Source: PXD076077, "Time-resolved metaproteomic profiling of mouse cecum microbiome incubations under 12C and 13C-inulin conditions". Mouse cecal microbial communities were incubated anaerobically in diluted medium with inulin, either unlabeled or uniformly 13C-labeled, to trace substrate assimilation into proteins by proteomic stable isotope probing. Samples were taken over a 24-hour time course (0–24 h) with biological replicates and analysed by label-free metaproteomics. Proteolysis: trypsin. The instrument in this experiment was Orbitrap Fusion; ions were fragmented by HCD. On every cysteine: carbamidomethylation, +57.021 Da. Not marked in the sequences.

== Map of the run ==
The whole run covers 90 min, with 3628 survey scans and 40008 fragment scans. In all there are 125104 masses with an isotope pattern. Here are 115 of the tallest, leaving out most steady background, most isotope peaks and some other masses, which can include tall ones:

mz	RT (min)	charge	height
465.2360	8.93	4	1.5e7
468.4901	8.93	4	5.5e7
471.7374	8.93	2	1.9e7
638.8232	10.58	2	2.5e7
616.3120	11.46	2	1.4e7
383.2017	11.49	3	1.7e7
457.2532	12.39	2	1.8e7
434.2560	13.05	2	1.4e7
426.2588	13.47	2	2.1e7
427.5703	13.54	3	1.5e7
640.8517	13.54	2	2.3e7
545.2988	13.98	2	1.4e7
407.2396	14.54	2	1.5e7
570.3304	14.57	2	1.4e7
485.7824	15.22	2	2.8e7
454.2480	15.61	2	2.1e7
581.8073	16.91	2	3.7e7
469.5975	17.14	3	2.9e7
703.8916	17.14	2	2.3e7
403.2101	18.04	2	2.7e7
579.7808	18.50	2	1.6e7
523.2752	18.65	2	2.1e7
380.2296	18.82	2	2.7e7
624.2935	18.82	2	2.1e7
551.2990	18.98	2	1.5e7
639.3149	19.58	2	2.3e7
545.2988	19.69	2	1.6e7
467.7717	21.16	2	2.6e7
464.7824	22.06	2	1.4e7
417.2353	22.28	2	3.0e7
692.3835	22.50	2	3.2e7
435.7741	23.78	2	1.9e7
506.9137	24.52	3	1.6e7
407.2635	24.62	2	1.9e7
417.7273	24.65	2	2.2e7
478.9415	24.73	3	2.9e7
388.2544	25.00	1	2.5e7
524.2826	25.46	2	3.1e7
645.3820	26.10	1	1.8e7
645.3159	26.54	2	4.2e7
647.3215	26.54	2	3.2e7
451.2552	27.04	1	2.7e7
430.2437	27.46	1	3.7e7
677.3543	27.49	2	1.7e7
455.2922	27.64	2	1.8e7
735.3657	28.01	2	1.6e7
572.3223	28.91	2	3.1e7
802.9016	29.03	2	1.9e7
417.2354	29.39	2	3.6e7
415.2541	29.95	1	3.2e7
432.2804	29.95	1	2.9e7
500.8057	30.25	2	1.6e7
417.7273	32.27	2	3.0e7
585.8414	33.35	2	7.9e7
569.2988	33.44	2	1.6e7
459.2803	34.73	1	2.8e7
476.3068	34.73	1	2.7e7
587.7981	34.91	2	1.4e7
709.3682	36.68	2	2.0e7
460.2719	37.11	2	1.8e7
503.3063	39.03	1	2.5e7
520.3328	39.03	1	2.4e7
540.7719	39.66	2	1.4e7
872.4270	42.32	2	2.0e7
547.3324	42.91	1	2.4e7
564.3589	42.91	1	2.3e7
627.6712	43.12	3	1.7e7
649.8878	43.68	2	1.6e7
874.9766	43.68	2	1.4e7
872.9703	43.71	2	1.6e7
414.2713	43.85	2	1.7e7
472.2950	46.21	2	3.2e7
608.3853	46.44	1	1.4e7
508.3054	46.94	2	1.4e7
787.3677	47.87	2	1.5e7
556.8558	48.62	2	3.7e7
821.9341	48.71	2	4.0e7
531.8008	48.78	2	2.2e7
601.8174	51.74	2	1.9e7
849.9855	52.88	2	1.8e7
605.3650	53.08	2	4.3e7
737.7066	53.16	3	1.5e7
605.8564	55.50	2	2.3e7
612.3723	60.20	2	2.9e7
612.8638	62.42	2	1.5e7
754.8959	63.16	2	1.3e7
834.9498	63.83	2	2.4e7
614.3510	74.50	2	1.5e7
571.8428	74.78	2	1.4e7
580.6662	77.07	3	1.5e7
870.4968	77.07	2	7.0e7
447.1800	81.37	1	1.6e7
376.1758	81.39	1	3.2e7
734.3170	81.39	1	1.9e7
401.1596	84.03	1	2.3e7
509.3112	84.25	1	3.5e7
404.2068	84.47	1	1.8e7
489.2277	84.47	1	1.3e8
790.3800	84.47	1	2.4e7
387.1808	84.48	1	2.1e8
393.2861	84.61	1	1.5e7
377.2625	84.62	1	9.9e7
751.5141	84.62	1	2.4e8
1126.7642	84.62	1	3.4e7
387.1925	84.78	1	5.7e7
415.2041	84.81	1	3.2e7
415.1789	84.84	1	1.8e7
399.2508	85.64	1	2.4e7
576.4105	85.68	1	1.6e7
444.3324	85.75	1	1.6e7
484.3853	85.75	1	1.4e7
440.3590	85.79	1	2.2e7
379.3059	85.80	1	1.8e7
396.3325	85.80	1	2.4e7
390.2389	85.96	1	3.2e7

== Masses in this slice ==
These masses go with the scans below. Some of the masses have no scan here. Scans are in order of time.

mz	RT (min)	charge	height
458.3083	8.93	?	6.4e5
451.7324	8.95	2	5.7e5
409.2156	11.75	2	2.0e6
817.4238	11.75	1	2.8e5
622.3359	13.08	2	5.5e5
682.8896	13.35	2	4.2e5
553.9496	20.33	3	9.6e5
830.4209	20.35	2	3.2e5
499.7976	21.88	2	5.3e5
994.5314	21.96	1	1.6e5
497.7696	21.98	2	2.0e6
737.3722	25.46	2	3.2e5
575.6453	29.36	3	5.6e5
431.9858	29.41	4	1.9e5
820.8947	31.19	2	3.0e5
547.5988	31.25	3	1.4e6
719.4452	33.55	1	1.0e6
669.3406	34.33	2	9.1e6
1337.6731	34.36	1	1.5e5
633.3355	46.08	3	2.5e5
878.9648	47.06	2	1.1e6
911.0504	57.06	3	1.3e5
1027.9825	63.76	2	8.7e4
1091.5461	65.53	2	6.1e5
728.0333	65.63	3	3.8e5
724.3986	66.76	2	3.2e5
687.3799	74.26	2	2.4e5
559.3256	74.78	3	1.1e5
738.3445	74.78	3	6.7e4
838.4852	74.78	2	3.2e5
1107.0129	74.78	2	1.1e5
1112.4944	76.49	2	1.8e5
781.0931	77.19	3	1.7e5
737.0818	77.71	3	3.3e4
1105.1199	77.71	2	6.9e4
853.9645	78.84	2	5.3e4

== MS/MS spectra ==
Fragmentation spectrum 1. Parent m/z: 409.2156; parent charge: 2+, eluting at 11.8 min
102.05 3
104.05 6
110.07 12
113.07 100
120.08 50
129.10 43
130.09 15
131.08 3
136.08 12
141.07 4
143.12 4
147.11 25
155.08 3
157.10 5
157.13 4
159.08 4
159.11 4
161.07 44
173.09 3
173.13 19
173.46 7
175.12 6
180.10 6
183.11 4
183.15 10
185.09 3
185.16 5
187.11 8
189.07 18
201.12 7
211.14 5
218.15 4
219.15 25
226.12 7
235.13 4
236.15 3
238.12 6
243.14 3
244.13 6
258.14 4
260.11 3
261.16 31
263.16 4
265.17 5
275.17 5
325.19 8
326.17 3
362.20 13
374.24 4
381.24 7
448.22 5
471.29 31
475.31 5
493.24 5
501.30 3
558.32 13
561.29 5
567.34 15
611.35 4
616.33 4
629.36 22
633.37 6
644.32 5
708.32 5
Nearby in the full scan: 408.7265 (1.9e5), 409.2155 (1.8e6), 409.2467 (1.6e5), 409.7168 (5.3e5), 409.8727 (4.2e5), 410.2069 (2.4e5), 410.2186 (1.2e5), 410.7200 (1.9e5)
Interpreted peaks:
- y1, 147.11
- y2, 261.16
- y3, 374.24
- y4, 471.29
- y4++, 236.15
- y5, 558.32
- y6, 629.36
- b2, 189.07
- b3, 260.11
- y1-H2O, 129.10
- y1-NH3, 130.09
- y2-H2O, 243.14
- y2-NH3, 244.13
- y6-H2O, 611.35
- a2, 161.07
- internal PIN, 325.19
- imm(M), 104.05
Ranking:
#1 GMASPINK | 99%

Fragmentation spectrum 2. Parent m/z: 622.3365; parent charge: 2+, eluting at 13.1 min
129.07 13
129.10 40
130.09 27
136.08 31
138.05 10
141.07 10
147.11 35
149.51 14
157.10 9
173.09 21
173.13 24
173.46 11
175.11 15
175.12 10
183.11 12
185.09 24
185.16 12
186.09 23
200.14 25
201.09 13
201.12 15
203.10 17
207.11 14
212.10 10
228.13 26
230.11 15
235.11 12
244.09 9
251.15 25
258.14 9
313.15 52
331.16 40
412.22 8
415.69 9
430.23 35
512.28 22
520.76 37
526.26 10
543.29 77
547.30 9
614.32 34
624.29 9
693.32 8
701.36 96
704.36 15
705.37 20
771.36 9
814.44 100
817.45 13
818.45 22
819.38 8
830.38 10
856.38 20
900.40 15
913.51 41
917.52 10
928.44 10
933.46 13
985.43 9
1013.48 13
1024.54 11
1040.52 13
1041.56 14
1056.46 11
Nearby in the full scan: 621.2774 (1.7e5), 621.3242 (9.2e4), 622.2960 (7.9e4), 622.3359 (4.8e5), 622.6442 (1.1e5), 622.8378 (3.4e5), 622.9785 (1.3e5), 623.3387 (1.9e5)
Interpreted peaks:
- y1, 147.11
- y5, 543.29
- y6, 614.32
- y7, 701.36
- y8, 814.44
- y9, 913.51
- b2, 203.10
- b3, 331.16
- b4, 430.23
- y1-H2O, 129.10
- y1-NH3, 130.09
- y2-NH3, 258.14
- y5-NH3, 526.26
- y10-NH3, 1024.54
- y10-H2O++, 512.28
- b2-H2O, 185.09
- b3-H2O, 313.15
- b4-H2O, 412.22
- a2, 175.11
- internal LS-CO, 173.13
- internal LS-H2O, 183.11
- internal GQ, 186.09
- internal QV-CO, 200.14
- internal LS, 201.12
- internal PN, 212.10
- internal QV, 228.13
- internal TQ, 230.11
Ranking:
#1 TTQVLSAPNGQK | 99%

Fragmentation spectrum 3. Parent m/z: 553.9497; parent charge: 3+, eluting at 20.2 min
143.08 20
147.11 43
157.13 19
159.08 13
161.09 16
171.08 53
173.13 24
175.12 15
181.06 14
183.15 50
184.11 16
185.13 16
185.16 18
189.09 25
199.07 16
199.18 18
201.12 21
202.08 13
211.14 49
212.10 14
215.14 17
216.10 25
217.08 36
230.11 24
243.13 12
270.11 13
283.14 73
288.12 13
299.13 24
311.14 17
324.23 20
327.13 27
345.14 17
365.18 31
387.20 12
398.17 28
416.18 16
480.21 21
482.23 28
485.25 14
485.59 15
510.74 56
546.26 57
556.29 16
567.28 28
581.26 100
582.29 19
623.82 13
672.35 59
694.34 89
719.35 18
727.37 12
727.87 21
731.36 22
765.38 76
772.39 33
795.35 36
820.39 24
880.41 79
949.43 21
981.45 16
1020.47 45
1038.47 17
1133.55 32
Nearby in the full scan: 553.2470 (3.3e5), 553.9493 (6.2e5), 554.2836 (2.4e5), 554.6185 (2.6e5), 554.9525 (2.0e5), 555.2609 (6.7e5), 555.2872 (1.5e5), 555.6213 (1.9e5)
Interpreted peaks:
- y1, 147.11
- y6, 582.29
- y7, 719.35
- y8, 820.39
- y9, 949.43
- y10, 1020.47
- y10++, 510.74
- y11, 1133.55
- y11++, 567.28
- y12++, 623.82
- y13++, 672.35
- b2, 189.09
- y2-NH3, 201.12
- y14-H2O++, 727.37
- y14-NH3++, 727.87
- b2-H2O, 171.08
- b3-H2O, 299.13
- a2, 161.09
- internal PLL, 324.23
Ranking:
#1 STQPLLAETHGGYSAK | 99%

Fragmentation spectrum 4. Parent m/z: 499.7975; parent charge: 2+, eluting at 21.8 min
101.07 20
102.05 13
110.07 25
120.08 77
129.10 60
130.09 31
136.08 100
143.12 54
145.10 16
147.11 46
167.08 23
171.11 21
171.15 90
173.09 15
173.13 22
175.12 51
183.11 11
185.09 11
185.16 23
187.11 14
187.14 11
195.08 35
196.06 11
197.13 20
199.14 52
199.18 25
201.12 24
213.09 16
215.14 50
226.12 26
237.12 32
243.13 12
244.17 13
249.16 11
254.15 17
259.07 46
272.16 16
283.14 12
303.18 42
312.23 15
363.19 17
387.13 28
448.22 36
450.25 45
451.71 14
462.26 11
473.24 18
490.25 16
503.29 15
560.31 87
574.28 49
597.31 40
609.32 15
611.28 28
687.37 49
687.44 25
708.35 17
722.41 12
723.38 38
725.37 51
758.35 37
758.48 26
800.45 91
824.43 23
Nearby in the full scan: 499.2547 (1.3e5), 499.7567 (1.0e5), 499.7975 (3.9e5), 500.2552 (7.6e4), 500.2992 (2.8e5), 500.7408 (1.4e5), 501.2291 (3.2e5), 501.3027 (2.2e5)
Interpreted peaks:
- y1, 147.11
- y5, 473.24
- y5++, 237.12
- y6, 574.28
- y7, 687.37
- y8, 800.45
- b2, 199.14
- b3, 312.23
- y1-H2O, 129.10
- y1-NH3, 130.09
- a2, 171.15
- internal LTG-H2O, 254.15
- internal LTG, 272.16
Ranking:
#1 VVILTGGPDK | 99%

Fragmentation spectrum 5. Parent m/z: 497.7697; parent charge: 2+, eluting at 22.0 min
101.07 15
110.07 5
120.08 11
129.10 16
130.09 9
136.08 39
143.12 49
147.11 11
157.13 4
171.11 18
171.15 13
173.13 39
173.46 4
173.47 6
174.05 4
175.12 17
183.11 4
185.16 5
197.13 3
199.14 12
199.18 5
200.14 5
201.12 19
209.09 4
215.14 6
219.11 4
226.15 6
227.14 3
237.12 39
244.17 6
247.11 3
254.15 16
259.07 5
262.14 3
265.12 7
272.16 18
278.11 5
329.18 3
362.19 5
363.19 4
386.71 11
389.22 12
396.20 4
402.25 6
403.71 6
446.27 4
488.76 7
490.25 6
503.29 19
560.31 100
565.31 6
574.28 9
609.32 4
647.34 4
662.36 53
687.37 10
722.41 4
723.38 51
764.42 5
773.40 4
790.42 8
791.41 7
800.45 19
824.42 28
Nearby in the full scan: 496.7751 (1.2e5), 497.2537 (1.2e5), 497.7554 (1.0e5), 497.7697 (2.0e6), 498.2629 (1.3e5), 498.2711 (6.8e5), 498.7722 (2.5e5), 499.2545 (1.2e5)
Interpreted peaks:
- y1, 175.12
- y4, 446.27
- y5, 503.29
- y6, 560.31
- y7, 723.38
- y7++, 362.19
- y8, 824.42
- b2, 171.11
- b3, 272.16
- y8-H2O++, 403.71
- b3-H2O, 254.15
- a2, 143.12
- a3, 244.17
- precursor-H2O++, 488.76
- internal SL-CO, 173.13
- internal SL-H2O, 183.11
- internal LT-H2O, 197.13
- internal SL, 201.12
- internal LT, 215.14
- internal TY-CO, 237.12
- internal TY-H2O, 247.11
- internal TY, 265.12
- internal YGG, 278.11
- internal GSLA, 329.18
- imm(Y), 136.08
Ranking:
#1 GLTYGGSLAR | 99%

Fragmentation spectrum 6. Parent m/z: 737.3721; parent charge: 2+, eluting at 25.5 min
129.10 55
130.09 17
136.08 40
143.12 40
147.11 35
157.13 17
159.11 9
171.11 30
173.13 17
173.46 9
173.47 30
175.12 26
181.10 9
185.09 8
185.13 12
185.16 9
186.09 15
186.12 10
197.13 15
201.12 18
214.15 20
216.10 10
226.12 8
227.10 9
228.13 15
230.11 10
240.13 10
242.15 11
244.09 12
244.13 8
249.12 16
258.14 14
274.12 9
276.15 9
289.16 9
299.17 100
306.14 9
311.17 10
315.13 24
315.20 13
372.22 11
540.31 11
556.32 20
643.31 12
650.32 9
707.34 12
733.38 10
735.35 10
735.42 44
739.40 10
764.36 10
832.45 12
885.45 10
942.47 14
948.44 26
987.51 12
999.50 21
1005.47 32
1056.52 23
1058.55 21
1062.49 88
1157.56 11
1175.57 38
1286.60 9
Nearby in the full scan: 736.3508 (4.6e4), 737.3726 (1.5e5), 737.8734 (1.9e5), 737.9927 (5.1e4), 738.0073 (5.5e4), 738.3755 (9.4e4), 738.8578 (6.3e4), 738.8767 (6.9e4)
Interpreted peaks:
- y1, 147.11
- y2, 276.15
- y5, 650.32
- y6, 707.34
- y7, 764.36
- y9, 948.44
- y10, 1005.47
- y11, 1062.49
- y12, 1175.57
- b2, 171.11
- b3, 299.17
- y1-H2O, 129.10
- y1-NH3, 130.09
- y2-H2O, 258.14
- y12-H2O, 1157.56
- y13-NH3, 1286.60
- y13-H2O++, 643.31
- a2, 143.12
- internal PS, 185.09
- internal QI-CO, 214.15
- internal VQ, 228.13
- internal QI, 242.15
Ranking:
#1 AVQIGGPSGGCLTEK | 99%

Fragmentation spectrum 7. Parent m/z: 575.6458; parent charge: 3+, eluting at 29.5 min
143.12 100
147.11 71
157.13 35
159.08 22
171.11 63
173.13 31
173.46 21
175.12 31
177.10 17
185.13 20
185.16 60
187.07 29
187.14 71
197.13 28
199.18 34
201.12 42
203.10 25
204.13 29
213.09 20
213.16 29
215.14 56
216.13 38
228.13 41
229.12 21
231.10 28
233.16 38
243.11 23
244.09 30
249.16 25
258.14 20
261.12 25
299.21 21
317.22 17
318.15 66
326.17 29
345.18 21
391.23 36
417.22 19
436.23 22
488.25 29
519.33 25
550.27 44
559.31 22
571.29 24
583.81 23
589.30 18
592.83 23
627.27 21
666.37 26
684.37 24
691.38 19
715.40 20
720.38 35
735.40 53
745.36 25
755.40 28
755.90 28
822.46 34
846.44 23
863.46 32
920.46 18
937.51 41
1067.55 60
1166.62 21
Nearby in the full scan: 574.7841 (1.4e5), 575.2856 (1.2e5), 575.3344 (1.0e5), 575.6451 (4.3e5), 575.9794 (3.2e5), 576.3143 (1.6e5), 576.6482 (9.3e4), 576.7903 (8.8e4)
Interpreted peaks:
- y1, 147.11
- y3, 391.23
- y4, 519.33
- y6, 735.40
- y7, 863.46
- y9, 1067.55
- y10, 1166.62
- y10++, 583.81
- y13++, 755.40
- b2, 216.13
- b3, 345.18
- b5, 559.31
- b7, 715.40
- y7-NH3, 846.44
- internal DKPF, 488.25
- y13++ isotope, 755.90
Ranking:
#1 SKETIVGFQTDKPFK | 99%

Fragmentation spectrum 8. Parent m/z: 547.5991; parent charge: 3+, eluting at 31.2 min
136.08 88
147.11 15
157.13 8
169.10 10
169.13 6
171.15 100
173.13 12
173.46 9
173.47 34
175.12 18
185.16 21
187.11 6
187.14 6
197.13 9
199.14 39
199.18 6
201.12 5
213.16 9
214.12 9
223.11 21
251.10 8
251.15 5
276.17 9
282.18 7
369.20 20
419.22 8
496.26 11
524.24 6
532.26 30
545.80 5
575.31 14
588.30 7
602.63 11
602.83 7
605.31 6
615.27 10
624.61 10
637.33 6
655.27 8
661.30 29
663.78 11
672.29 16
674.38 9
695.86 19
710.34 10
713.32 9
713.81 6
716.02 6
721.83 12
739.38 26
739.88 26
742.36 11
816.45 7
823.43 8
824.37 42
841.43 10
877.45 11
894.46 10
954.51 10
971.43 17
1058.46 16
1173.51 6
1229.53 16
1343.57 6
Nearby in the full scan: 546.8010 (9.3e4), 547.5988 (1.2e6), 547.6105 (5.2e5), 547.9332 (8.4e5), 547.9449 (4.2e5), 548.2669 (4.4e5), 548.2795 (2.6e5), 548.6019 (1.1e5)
Interpreted peaks:
- y1, 175.12
- y3, 369.20
- y4, 532.26
- y5, 661.30
- y6, 824.37
- y7, 971.43
- y8, 1058.46
- y10, 1229.53
- y10++, 615.27
- y11, 1343.57
- y11++, 672.29
- y12++, 721.83
- b2, 199.14
- y11-NH3++, 663.78
- a2, 171.15
- internal VN, 214.12
- imm(Y), 136.08
Ranking:
#1 VVVNGNSFYEYGHR | 99%
Probably co-isolated: YSGELHLVHWNSAK, charge 3, m/z 547.61; its peaks: y1 147.11, b2 251.10, y4 419.22, y5 605.31, y6 742.36, y7 841.43, y8 954.51

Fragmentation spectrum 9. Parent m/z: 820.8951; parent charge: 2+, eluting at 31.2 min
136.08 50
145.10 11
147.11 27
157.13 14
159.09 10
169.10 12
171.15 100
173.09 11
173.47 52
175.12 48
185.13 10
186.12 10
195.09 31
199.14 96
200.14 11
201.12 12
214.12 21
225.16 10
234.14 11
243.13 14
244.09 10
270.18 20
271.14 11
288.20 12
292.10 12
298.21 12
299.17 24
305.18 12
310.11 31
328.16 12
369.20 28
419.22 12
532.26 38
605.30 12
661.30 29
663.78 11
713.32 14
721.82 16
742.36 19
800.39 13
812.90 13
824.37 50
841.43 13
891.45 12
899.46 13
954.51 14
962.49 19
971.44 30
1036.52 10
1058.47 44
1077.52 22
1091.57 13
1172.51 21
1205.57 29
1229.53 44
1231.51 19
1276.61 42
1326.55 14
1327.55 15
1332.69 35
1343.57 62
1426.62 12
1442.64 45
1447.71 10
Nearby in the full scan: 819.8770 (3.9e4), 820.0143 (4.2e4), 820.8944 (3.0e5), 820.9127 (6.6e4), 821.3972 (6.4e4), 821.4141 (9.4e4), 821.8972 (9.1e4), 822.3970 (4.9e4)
The same neutral mass as scan 8, at another charge and at about the same time. Shared peaks include that scan's y4, y5, y6, y7, y8, y10, y11 and y12++.
Interpreted peaks:
- y1, 175.12
- y3, 369.20
- y4, 532.26
- y5, 661.30
- y6, 824.37
- y7, 971.44
- y8, 1058.47
- y9, 1172.51
- y10, 1229.53
- y11, 1343.57
- y12, 1442.64
- y12++, 721.82
- b2, 199.14
- b3, 298.21
- y11-NH3, 1326.55
- y11-NH3++, 663.78
- y12-NH3++, 713.32
- b8-NH3, 800.39
- a2, 171.15
- internal VN-CO, 186.12
- internal GH, 195.09
- internal VN, 214.12
- internal VNG, 271.14
- imm(Y), 136.08
- y11-NH3 isotope, 1327.55
Ranking:
#1 VVVNGNSFYEYGHR | 99%
Probably co-isolated: YSGELHLVHWNSAK, charge 2, m/z 820.91; its peaks: y1 147.11, y3 305.18, y4 419.22, y5 605.30, y6 742.36, y7 841.43, b8 899.46, y8 954.51, b9 1036.52, y9 1091.57

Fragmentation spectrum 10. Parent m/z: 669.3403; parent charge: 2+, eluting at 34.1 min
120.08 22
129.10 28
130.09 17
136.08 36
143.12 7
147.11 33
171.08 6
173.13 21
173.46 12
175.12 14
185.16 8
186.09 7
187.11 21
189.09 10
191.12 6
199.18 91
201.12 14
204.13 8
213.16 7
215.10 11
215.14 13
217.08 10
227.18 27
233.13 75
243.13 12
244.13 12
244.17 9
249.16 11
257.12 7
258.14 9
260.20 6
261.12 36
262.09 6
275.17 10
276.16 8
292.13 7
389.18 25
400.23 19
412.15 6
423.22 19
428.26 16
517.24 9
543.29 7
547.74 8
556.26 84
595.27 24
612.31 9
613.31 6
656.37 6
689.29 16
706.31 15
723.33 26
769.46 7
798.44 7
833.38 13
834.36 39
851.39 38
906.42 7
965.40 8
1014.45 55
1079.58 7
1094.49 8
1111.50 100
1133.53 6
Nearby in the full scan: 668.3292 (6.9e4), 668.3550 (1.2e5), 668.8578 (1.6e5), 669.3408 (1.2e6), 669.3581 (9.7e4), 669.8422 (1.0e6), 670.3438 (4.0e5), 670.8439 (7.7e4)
Interpreted peaks:
- y1, 147.11
- y2, 276.16
- y3, 423.22
- y5, 595.27
- y6, 723.33
- y7, 851.39
- y8, 1014.45
- y9, 1111.50
- y9++, 556.26
- b2, 227.18
- y1-H2O, 129.10
- y1-NH3, 130.09
- y2-H2O, 258.14
- y6-NH3, 706.31
- y7-H2O, 833.38
- y7-NH3, 834.36
- y9-NH3++, 547.74
- a2, 199.18
- internal QG, 186.09
- internal PY-CO, 233.13
- internal QQ, 257.12
- internal PY, 261.12
- internal YQ, 292.13
- internal PYQ, 389.18
- internal PYQQ, 517.24
- internal PYQQGD, 689.29
- imm(F), 120.08
- imm(Y), 136.08
Ranking:
#1 ILPYQQGDFEK | 99%

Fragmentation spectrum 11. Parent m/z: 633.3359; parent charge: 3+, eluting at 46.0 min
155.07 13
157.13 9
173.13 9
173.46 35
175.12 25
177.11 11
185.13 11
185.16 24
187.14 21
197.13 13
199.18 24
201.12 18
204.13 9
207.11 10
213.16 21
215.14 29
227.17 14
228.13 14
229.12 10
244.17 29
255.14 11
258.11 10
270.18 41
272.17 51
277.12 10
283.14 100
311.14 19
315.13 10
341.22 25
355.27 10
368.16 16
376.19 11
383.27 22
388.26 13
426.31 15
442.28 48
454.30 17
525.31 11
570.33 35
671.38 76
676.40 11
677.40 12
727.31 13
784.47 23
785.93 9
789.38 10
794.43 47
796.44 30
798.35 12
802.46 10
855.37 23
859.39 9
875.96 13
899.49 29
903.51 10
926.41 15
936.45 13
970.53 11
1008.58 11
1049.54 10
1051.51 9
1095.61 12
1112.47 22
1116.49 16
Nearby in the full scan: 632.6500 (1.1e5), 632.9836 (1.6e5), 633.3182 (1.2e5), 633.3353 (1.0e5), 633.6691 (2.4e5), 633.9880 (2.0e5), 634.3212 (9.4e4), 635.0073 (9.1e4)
Interpreted peaks:
- y4, 388.26
- y5, 525.31
- y10, 1008.58
- y11, 1095.61
- y16++, 794.43
- y17++, 875.96
- b2, 311.14
- b3, 368.16
- y16-NH3++, 785.93
- a2, 283.14
Ranking:
#1 FYGLANHSGLDVVHGALK | 90%
Probably co-isolated: TFHTGGIAAAADITQGLPR, charge 3, m/z 633.00; its peaks: y1 175.12, y2 272.17, y4 442.28, y5 570.33, y6 671.38, y7 784.47, y8 899.49, y9 970.53

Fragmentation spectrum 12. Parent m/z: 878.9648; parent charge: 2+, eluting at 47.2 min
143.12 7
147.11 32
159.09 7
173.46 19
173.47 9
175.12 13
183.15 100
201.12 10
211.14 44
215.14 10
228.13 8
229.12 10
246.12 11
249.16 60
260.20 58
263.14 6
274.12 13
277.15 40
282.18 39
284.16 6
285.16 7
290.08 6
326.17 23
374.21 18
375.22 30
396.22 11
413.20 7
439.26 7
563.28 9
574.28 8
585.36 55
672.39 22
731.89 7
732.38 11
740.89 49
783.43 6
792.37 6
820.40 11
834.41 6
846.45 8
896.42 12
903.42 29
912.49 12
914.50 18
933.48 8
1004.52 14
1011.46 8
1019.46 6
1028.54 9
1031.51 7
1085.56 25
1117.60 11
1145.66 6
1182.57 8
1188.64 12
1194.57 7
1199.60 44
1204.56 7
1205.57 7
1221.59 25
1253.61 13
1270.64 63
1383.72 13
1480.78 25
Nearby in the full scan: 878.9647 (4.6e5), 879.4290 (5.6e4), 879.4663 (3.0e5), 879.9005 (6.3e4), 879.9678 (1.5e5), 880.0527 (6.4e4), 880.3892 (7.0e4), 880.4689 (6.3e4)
Interpreted peaks:
- y1, 147.11
- y2, 260.20
- y3, 375.22
- y5, 585.36
- y6, 672.39
- y8, 914.50
- y9, 1028.54
- y10, 1085.56
- y11, 1199.60
- y12, 1270.64
- y13, 1383.72
- y14, 1480.78
- y14++, 740.89
- b2, 277.15
- b3, 374.21
- y7-NH3, 783.43
- y11-NH3, 1182.57
- y12-NH3, 1253.61
- y14-H2O++, 731.89
- y14-NH3++, 732.38
- a2, 249.16
- internal PI-CO, 183.15
- internal ID-CO, 201.12
- internal PI, 211.14
- internal ID, 229.12
- internal PIA, 282.18
- internal PID, 326.17
- internal PIAN, 396.22
- internal SPID, 413.20
- internal PIDI, 439.26
Ranking:
#1 LYPIANGNNQSPIDIK | 99%

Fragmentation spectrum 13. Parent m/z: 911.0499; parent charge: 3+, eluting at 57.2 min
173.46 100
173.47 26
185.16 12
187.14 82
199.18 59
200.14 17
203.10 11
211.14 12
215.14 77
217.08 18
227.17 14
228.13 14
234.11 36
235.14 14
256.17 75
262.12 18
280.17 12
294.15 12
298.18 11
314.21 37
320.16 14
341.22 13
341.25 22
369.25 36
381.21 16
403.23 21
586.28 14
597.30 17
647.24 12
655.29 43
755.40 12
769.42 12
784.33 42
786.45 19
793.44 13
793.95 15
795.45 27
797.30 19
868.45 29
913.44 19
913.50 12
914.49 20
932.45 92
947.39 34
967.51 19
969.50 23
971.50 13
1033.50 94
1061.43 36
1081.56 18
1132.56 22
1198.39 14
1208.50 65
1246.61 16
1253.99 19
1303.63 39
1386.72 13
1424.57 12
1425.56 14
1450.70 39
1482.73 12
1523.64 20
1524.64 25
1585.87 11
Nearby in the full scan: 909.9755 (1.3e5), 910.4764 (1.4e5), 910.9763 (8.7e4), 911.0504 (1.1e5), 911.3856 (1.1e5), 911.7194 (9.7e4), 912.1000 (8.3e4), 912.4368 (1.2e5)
Interpreted peaks:
- y3, 381.21
- y6, 655.29
- y7, 784.33
- y8, 947.39
- y9, 1061.43
- y10, 1208.50
- b2, 227.17
- b13, 1424.57
- b14, 1523.64
- y2-H2O, 200.14
- a2, 199.18
- b14 isotope, 1524.64
Ranking:
#1 LIGDDEHGWDDNGVFNYEGGCYAK | 90%

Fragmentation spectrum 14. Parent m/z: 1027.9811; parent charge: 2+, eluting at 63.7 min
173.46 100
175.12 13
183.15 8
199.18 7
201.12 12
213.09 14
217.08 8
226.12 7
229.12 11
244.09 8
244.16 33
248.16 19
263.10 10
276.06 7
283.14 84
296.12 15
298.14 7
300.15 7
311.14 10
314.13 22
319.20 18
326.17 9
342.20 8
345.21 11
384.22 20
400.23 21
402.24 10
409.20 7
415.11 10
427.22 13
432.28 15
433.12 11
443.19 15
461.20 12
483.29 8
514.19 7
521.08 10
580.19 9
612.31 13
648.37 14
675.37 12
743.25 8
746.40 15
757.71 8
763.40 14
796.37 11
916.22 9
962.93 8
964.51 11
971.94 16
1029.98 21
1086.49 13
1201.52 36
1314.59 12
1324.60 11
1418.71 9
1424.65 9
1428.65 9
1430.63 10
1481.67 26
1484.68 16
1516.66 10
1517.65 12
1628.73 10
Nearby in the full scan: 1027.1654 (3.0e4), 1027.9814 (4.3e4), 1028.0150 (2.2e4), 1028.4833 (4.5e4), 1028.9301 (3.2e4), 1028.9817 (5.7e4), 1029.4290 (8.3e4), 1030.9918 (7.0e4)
Interpreted peaks:
- y2, 248.16
- y3, 319.20
- y4, 432.28
- y6, 675.37
- y7, 746.40
- y9, 964.51
- y13, 1424.65
- y14, 1481.67
- y15, 1628.73
- b3, 326.17
- b4, 427.22
- y18-NH3++, 962.93
- b4-H2O, 409.20
- a2, 183.15
Ranking:
#1 IPDTFGTDDEAFANELATK | 99%

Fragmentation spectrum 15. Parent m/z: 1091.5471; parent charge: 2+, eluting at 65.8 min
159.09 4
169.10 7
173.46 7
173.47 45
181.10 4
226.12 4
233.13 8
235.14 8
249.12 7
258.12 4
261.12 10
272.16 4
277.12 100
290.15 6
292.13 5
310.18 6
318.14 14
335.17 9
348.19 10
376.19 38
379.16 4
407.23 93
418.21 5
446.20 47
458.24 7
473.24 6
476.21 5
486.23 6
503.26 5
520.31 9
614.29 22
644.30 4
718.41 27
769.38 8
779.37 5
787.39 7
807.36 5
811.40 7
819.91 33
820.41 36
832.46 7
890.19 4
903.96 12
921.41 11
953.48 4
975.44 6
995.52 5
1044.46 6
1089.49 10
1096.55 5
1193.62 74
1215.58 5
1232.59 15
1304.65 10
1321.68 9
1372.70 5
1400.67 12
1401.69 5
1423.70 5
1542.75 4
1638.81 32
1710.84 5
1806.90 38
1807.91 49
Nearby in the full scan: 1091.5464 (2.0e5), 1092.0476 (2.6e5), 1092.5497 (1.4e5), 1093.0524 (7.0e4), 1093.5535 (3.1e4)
Interpreted peaks:
- y2, 310.18
- y3, 407.23
- y4, 520.31
- y6, 718.41
- y7, 832.46
- y8, 995.52
- y10, 1193.62
- y11, 1321.68
- y14, 1638.81
- y14++, 819.91
- y16, 1806.90
- y16++, 903.96
- b2, 277.12
- b3, 376.19
- b4, 473.24
- y11-NH3, 1304.65
- y14-NH3++, 811.40
- a2, 249.12
- a3, 348.19
- internal PA, 169.10
- internal QP, 226.12
- internal PY-CO, 233.13
- internal PY, 261.12
- internal YQ, 292.13
- internal PGY, 318.14
- internal TYN, 379.16
- internal PGYQ, 446.20
- internal PTYN, 476.21
- internal PAPGY, 486.23
- internal PAPGYQ, 614.29
- internal PGYQPT, 644.30
- y14++ isotope, 820.41
- y16 isotope, 1807.91
Ranking:
#1 (+42.01)-AYVPAPGYQPTYNPTLPYK | 99%

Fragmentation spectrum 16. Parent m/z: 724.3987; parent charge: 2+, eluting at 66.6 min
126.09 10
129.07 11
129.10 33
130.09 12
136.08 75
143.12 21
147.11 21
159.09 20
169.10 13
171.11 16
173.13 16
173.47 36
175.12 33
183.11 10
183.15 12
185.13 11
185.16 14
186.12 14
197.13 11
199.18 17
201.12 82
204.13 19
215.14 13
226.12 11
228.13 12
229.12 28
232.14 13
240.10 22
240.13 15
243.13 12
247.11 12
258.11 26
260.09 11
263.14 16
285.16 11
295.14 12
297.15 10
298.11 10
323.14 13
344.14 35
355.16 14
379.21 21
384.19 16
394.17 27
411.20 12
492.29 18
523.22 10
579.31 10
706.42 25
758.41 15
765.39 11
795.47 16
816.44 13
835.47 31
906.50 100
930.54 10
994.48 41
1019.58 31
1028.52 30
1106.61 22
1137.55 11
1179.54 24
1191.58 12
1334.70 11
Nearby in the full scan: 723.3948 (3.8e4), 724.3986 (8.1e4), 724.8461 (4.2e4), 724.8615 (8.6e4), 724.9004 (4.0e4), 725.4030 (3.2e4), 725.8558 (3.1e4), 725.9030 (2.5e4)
Interpreted peaks:
- y1, 175.12
- y2, 232.14
- y3, 379.21
- y4, 492.29
- y6, 706.42
- y7, 835.47
- y8, 906.50
- y9, 1019.58
- y10, 1106.61
- y13, 1334.70
- b2, 171.11
- b3, 228.13
- b5-H2O, 411.20
- a2, 143.12
Ranking:
#1 IGGNSIAETIIFGR | 99%

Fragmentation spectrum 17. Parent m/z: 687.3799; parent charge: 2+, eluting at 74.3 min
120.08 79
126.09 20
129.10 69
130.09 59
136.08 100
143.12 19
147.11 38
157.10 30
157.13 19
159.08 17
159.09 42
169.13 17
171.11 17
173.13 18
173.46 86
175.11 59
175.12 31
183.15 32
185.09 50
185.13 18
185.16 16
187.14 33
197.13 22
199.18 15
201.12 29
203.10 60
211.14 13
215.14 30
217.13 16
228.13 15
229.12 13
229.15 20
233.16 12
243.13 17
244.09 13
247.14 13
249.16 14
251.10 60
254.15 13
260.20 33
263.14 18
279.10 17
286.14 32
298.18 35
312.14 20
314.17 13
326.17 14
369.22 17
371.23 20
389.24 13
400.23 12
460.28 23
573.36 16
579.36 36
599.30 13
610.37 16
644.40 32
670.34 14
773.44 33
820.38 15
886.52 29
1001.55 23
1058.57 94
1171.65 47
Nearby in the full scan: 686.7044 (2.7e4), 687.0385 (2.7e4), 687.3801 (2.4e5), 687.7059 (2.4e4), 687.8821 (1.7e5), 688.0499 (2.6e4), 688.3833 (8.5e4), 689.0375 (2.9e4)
Interpreted peaks:
- y1, 147.11
- y2, 260.20
- y3, 389.24
- y4, 460.28
- y5, 573.36
- y6, 644.40
- y7, 773.44
- y8, 886.52
- y9, 1001.55
- y10, 1058.57
- y11, 1171.65
- b2, 203.10
- y1-H2O, 129.10
- y1-NH3, 130.09
- y3-H2O, 371.23
- b2-H2O, 185.09
- b3-H2O, 298.18
- a2, 175.11
- internal LGD, 286.14
- internal LEA, 314.17
Ranking:
#1 TTLGDLEALAELK | 99%

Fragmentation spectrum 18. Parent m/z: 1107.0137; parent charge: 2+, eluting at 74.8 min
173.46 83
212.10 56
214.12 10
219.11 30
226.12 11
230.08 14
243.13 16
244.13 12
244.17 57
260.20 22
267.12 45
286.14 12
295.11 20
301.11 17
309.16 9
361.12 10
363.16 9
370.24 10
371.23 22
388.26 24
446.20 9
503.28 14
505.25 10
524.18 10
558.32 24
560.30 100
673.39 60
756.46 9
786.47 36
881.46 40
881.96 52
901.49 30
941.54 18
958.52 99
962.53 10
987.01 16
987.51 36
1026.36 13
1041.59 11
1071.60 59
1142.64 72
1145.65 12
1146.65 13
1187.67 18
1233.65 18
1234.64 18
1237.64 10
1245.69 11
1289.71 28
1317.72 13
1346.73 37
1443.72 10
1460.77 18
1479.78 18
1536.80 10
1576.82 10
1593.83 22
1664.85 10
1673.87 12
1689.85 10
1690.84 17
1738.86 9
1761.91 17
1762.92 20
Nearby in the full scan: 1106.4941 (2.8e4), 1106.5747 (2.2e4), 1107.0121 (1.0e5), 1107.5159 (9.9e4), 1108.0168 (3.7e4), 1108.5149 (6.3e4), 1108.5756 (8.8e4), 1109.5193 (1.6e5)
Interpreted peaks:
- y2, 260.20
- y3, 388.26
- y4, 503.28
- y5, 560.30
- y6, 673.39
- y7, 786.47
- y8, 901.49
- y9, 958.52
- y10, 1071.60
- y11, 1142.64
- y12, 1289.71
- y13, 1346.73
- y14, 1460.77
- y16, 1689.85
- b2, 295.11
- b4, 524.18
- y3-H2O, 370.24
- y3-NH3, 371.23
- a2, 267.12
- internal FA, 219.11
- internal ND, 230.08
- internal LGD, 286.14
- internal GDQ, 301.11
- internal MND, 361.12
- y16 isotope, 1690.84
Ranking:
#1 YMNDNDNGFALGDIIGDQLK | 99%

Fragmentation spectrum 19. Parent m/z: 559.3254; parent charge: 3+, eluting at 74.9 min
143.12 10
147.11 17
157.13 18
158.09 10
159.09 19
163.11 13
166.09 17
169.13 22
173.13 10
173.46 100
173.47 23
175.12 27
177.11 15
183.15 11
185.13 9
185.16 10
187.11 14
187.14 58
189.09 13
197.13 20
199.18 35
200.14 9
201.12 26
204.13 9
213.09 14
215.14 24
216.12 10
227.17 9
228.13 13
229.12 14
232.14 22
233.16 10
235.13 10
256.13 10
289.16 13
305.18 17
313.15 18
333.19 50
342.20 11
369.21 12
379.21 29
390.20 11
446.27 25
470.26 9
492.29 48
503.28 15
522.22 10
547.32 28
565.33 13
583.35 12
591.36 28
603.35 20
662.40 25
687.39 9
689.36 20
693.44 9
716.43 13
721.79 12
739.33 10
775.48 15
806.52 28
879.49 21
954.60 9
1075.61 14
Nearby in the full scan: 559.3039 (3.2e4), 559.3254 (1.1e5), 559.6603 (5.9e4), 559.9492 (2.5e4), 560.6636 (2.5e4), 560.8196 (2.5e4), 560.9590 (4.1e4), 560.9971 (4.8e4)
Interpreted peaks:
- y1, 147.11
- y2, 204.13
- y3, 305.18
- y6, 603.35
- y7, 716.43
- y8, 879.49
- y10, 1075.61
- b2, 215.14
- y2-NH3, 187.11
- y4-NH3++, 201.12
- b2-H2O, 197.13
- b4-H2O, 369.21
- b5-H2O, 470.26
- b6-H2O, 583.35
- a2, 187.14
Ranking:
#1 TLTATLPVYLNALTGK | 99%

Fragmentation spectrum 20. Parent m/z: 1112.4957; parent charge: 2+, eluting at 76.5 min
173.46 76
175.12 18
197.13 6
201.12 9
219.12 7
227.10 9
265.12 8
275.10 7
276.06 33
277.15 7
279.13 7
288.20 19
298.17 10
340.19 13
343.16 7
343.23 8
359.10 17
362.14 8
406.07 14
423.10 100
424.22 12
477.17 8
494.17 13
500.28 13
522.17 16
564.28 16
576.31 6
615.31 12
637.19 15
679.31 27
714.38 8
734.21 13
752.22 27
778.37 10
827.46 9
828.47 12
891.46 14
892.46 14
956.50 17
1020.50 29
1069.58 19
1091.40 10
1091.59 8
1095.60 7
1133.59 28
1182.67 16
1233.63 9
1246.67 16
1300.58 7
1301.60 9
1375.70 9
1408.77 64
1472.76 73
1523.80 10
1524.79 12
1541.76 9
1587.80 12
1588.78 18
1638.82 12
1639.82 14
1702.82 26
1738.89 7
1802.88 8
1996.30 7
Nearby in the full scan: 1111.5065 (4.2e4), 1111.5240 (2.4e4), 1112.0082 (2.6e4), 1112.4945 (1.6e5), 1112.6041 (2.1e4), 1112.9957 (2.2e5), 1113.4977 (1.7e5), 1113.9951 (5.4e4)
Interpreted peaks:
- y1, 175.12
- y2, 288.20
- b2, 276.06
- b3, 423.10
- b4, 522.17
- b5, 637.19
- b6, 752.22
- b9, 1091.40
- y15-H2O++, 891.46
- b3-CH4SO, 359.10
- b6-H2O, 734.21
- a4, 494.17
- internal PEL, 340.19
- internal DM(+15.99)V, 362.14
- internal DM(+15.99)VD, 477.17
Ranking:
#1 CDM(+15.99)VDDPELLELVEMEIR via the M+2 peak | 80%

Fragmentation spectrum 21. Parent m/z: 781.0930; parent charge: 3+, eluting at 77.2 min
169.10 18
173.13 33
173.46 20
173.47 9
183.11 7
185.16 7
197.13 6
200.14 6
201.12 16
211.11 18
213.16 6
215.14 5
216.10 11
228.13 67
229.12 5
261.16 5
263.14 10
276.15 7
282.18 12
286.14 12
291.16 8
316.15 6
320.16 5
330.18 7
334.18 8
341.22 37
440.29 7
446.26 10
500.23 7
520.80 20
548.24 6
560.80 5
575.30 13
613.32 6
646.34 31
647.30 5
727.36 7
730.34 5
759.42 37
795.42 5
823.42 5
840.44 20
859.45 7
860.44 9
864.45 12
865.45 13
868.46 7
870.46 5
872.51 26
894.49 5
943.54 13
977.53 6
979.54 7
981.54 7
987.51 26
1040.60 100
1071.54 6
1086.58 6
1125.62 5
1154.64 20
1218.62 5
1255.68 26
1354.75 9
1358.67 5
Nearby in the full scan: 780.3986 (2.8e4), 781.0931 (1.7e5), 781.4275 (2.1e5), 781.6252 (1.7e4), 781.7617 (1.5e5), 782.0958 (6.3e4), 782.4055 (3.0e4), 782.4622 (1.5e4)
Interpreted peaks:
- b2, 228.13
- b3, 341.22
- b4, 440.29
- b7, 727.36
- b8, 840.44
- b9, 987.51
- b10, 1086.58
- b2-NH3, 211.11
- b8-NH3, 823.42
- a2, 200.14
Ranking:
#1 VQIVGDDLFVTNTSYLEKGIK via the M+2 peak | 70%

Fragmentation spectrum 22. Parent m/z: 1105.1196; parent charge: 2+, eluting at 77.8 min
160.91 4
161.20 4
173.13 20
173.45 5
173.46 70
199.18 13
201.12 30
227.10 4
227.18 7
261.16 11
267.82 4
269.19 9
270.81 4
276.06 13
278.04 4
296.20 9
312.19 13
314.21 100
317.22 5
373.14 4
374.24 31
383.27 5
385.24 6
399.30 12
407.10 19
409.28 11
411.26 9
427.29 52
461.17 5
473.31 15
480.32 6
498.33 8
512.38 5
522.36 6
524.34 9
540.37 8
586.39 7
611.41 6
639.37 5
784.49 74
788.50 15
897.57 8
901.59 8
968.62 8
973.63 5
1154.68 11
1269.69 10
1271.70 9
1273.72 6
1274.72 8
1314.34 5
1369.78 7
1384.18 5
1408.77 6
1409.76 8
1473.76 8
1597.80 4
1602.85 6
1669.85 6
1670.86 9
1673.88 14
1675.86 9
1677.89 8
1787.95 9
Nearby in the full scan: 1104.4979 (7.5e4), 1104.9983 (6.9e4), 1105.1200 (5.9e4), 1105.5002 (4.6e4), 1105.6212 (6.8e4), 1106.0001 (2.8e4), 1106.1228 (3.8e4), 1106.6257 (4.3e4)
Interpreted peaks:
- y2, 261.16
- y3, 374.24
- y4, 473.31
- y5, 586.39
- y7, 784.49
- y8, 897.57
- y9, 968.62
- y11, 1154.68
- y12, 1269.69
- y16, 1669.85
- b2, 201.12
- b3, 314.21
- b4, 427.29
- b5, 540.37
- b6, 611.41
- b3-H2O, 296.20
- b4-H2O, 409.28
- b5-H2O, 522.36
- a2, 173.13
- a4, 399.30
- a5, 512.38
- internal LL-CO, 199.18
- internal LL, 227.18
- internal LPT, 312.19
- internal DGEA, 373.14
- internal PTLV, 411.26
- internal PTLVL, 524.34
- y16 isotope, 1670.86
Ranking:
#1 SLLIIADDVDGEALPTLVLNK | 99%

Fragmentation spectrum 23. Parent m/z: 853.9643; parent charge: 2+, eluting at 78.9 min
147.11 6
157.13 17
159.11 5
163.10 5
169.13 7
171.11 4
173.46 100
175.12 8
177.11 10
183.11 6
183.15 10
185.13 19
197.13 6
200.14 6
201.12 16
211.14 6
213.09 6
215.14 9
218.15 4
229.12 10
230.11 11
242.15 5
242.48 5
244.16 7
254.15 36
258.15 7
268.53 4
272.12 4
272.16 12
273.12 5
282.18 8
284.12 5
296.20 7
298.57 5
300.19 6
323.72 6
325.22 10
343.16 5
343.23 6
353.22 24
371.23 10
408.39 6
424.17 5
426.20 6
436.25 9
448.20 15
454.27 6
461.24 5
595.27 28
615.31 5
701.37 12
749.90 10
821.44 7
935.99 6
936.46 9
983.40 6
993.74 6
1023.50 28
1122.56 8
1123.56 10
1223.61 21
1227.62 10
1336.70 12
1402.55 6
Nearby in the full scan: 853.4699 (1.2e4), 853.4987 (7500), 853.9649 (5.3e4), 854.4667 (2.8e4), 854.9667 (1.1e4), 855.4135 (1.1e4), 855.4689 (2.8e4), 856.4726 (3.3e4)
Interpreted peaks:
- y1, 147.11
- y4, 448.20
- y5, 595.27
- y7, 821.44
- y8, 936.46
- y9, 1023.50
- y10, 1122.56
- y11, 1223.61
- y12, 1336.70
- b2, 185.13
- b3, 272.16
- b4, 371.23
- y2-H2O, 258.15
- b3-H2O, 254.15
- b4-H2O, 353.22
- a2, 157.13
- a3, 244.16
- a4, 343.23
- internal LSV-H2O, 282.18
- internal LSV, 300.19
- y10 isotope, 1123.56
Ranking:
#1 ALSVLTVSDLIFGDEK | 99%

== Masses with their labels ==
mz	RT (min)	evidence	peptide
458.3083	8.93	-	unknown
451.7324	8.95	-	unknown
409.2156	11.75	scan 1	GMASPINK
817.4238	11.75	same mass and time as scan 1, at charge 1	GMASPINK
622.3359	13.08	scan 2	TTQVLSAPNGQK
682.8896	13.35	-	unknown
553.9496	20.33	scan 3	STQPLLAETHGGYSAK
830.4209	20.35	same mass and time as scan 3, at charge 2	STQPLLAETHGGYSAK
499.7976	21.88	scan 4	VVILTGGPDK
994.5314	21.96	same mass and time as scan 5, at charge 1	GLTYGGSLAR
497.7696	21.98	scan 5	GLTYGGSLAR
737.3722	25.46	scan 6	AVQIGGPSGGCLTEK
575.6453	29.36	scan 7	SKETIVGFQTDKPFK
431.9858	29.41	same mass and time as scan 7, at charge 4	SKETIVGFQTDKPFK
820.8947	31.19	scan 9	VVVNGNSFYEYGHR
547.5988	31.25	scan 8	VVVNGNSFYEYGHR
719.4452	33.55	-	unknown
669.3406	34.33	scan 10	ILPYQQGDFEK
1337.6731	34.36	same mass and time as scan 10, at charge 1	ILPYQQGDFEK
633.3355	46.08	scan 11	FYGLANHSGLDVVHGALK
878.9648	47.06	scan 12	LYPIANGNNQSPIDIK
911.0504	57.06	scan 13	LIGDDEHGWDDNGVFNYEGGCYAK
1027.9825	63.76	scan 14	IPDTFGTDDEAFANELATK
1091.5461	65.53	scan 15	(+42.01)-AYVPAPGYQPTYNPTLPYK
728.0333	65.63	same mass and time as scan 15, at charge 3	(+42.01)-AYVPAPGYQPTYNPTLPYK
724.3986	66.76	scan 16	IGGNSIAETIIFGR
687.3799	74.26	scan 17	TTLGDLEALAELK
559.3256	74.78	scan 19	TLTATLPVYLNALTGK
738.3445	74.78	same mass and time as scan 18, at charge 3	YMNDNDNGFALGDIIGDQLK
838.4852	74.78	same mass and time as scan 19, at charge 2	TLTATLPVYLNALTGK
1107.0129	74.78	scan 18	YMNDNDNGFALGDIIGDQLK
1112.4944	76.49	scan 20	CDM(+15.99)VDDPELLELVEMEIR via the M+2 peak (uncertain)
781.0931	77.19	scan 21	VQIVGDDLFVTNTSYLEKGIK via the M+2 peak (uncertain)
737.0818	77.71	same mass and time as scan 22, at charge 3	SLLIIADDVDGEALPTLVLNK
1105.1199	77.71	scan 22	SLLIIADDVDGEALPTLVLNK
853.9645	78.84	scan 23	ALSVLTVSDLIFGDEK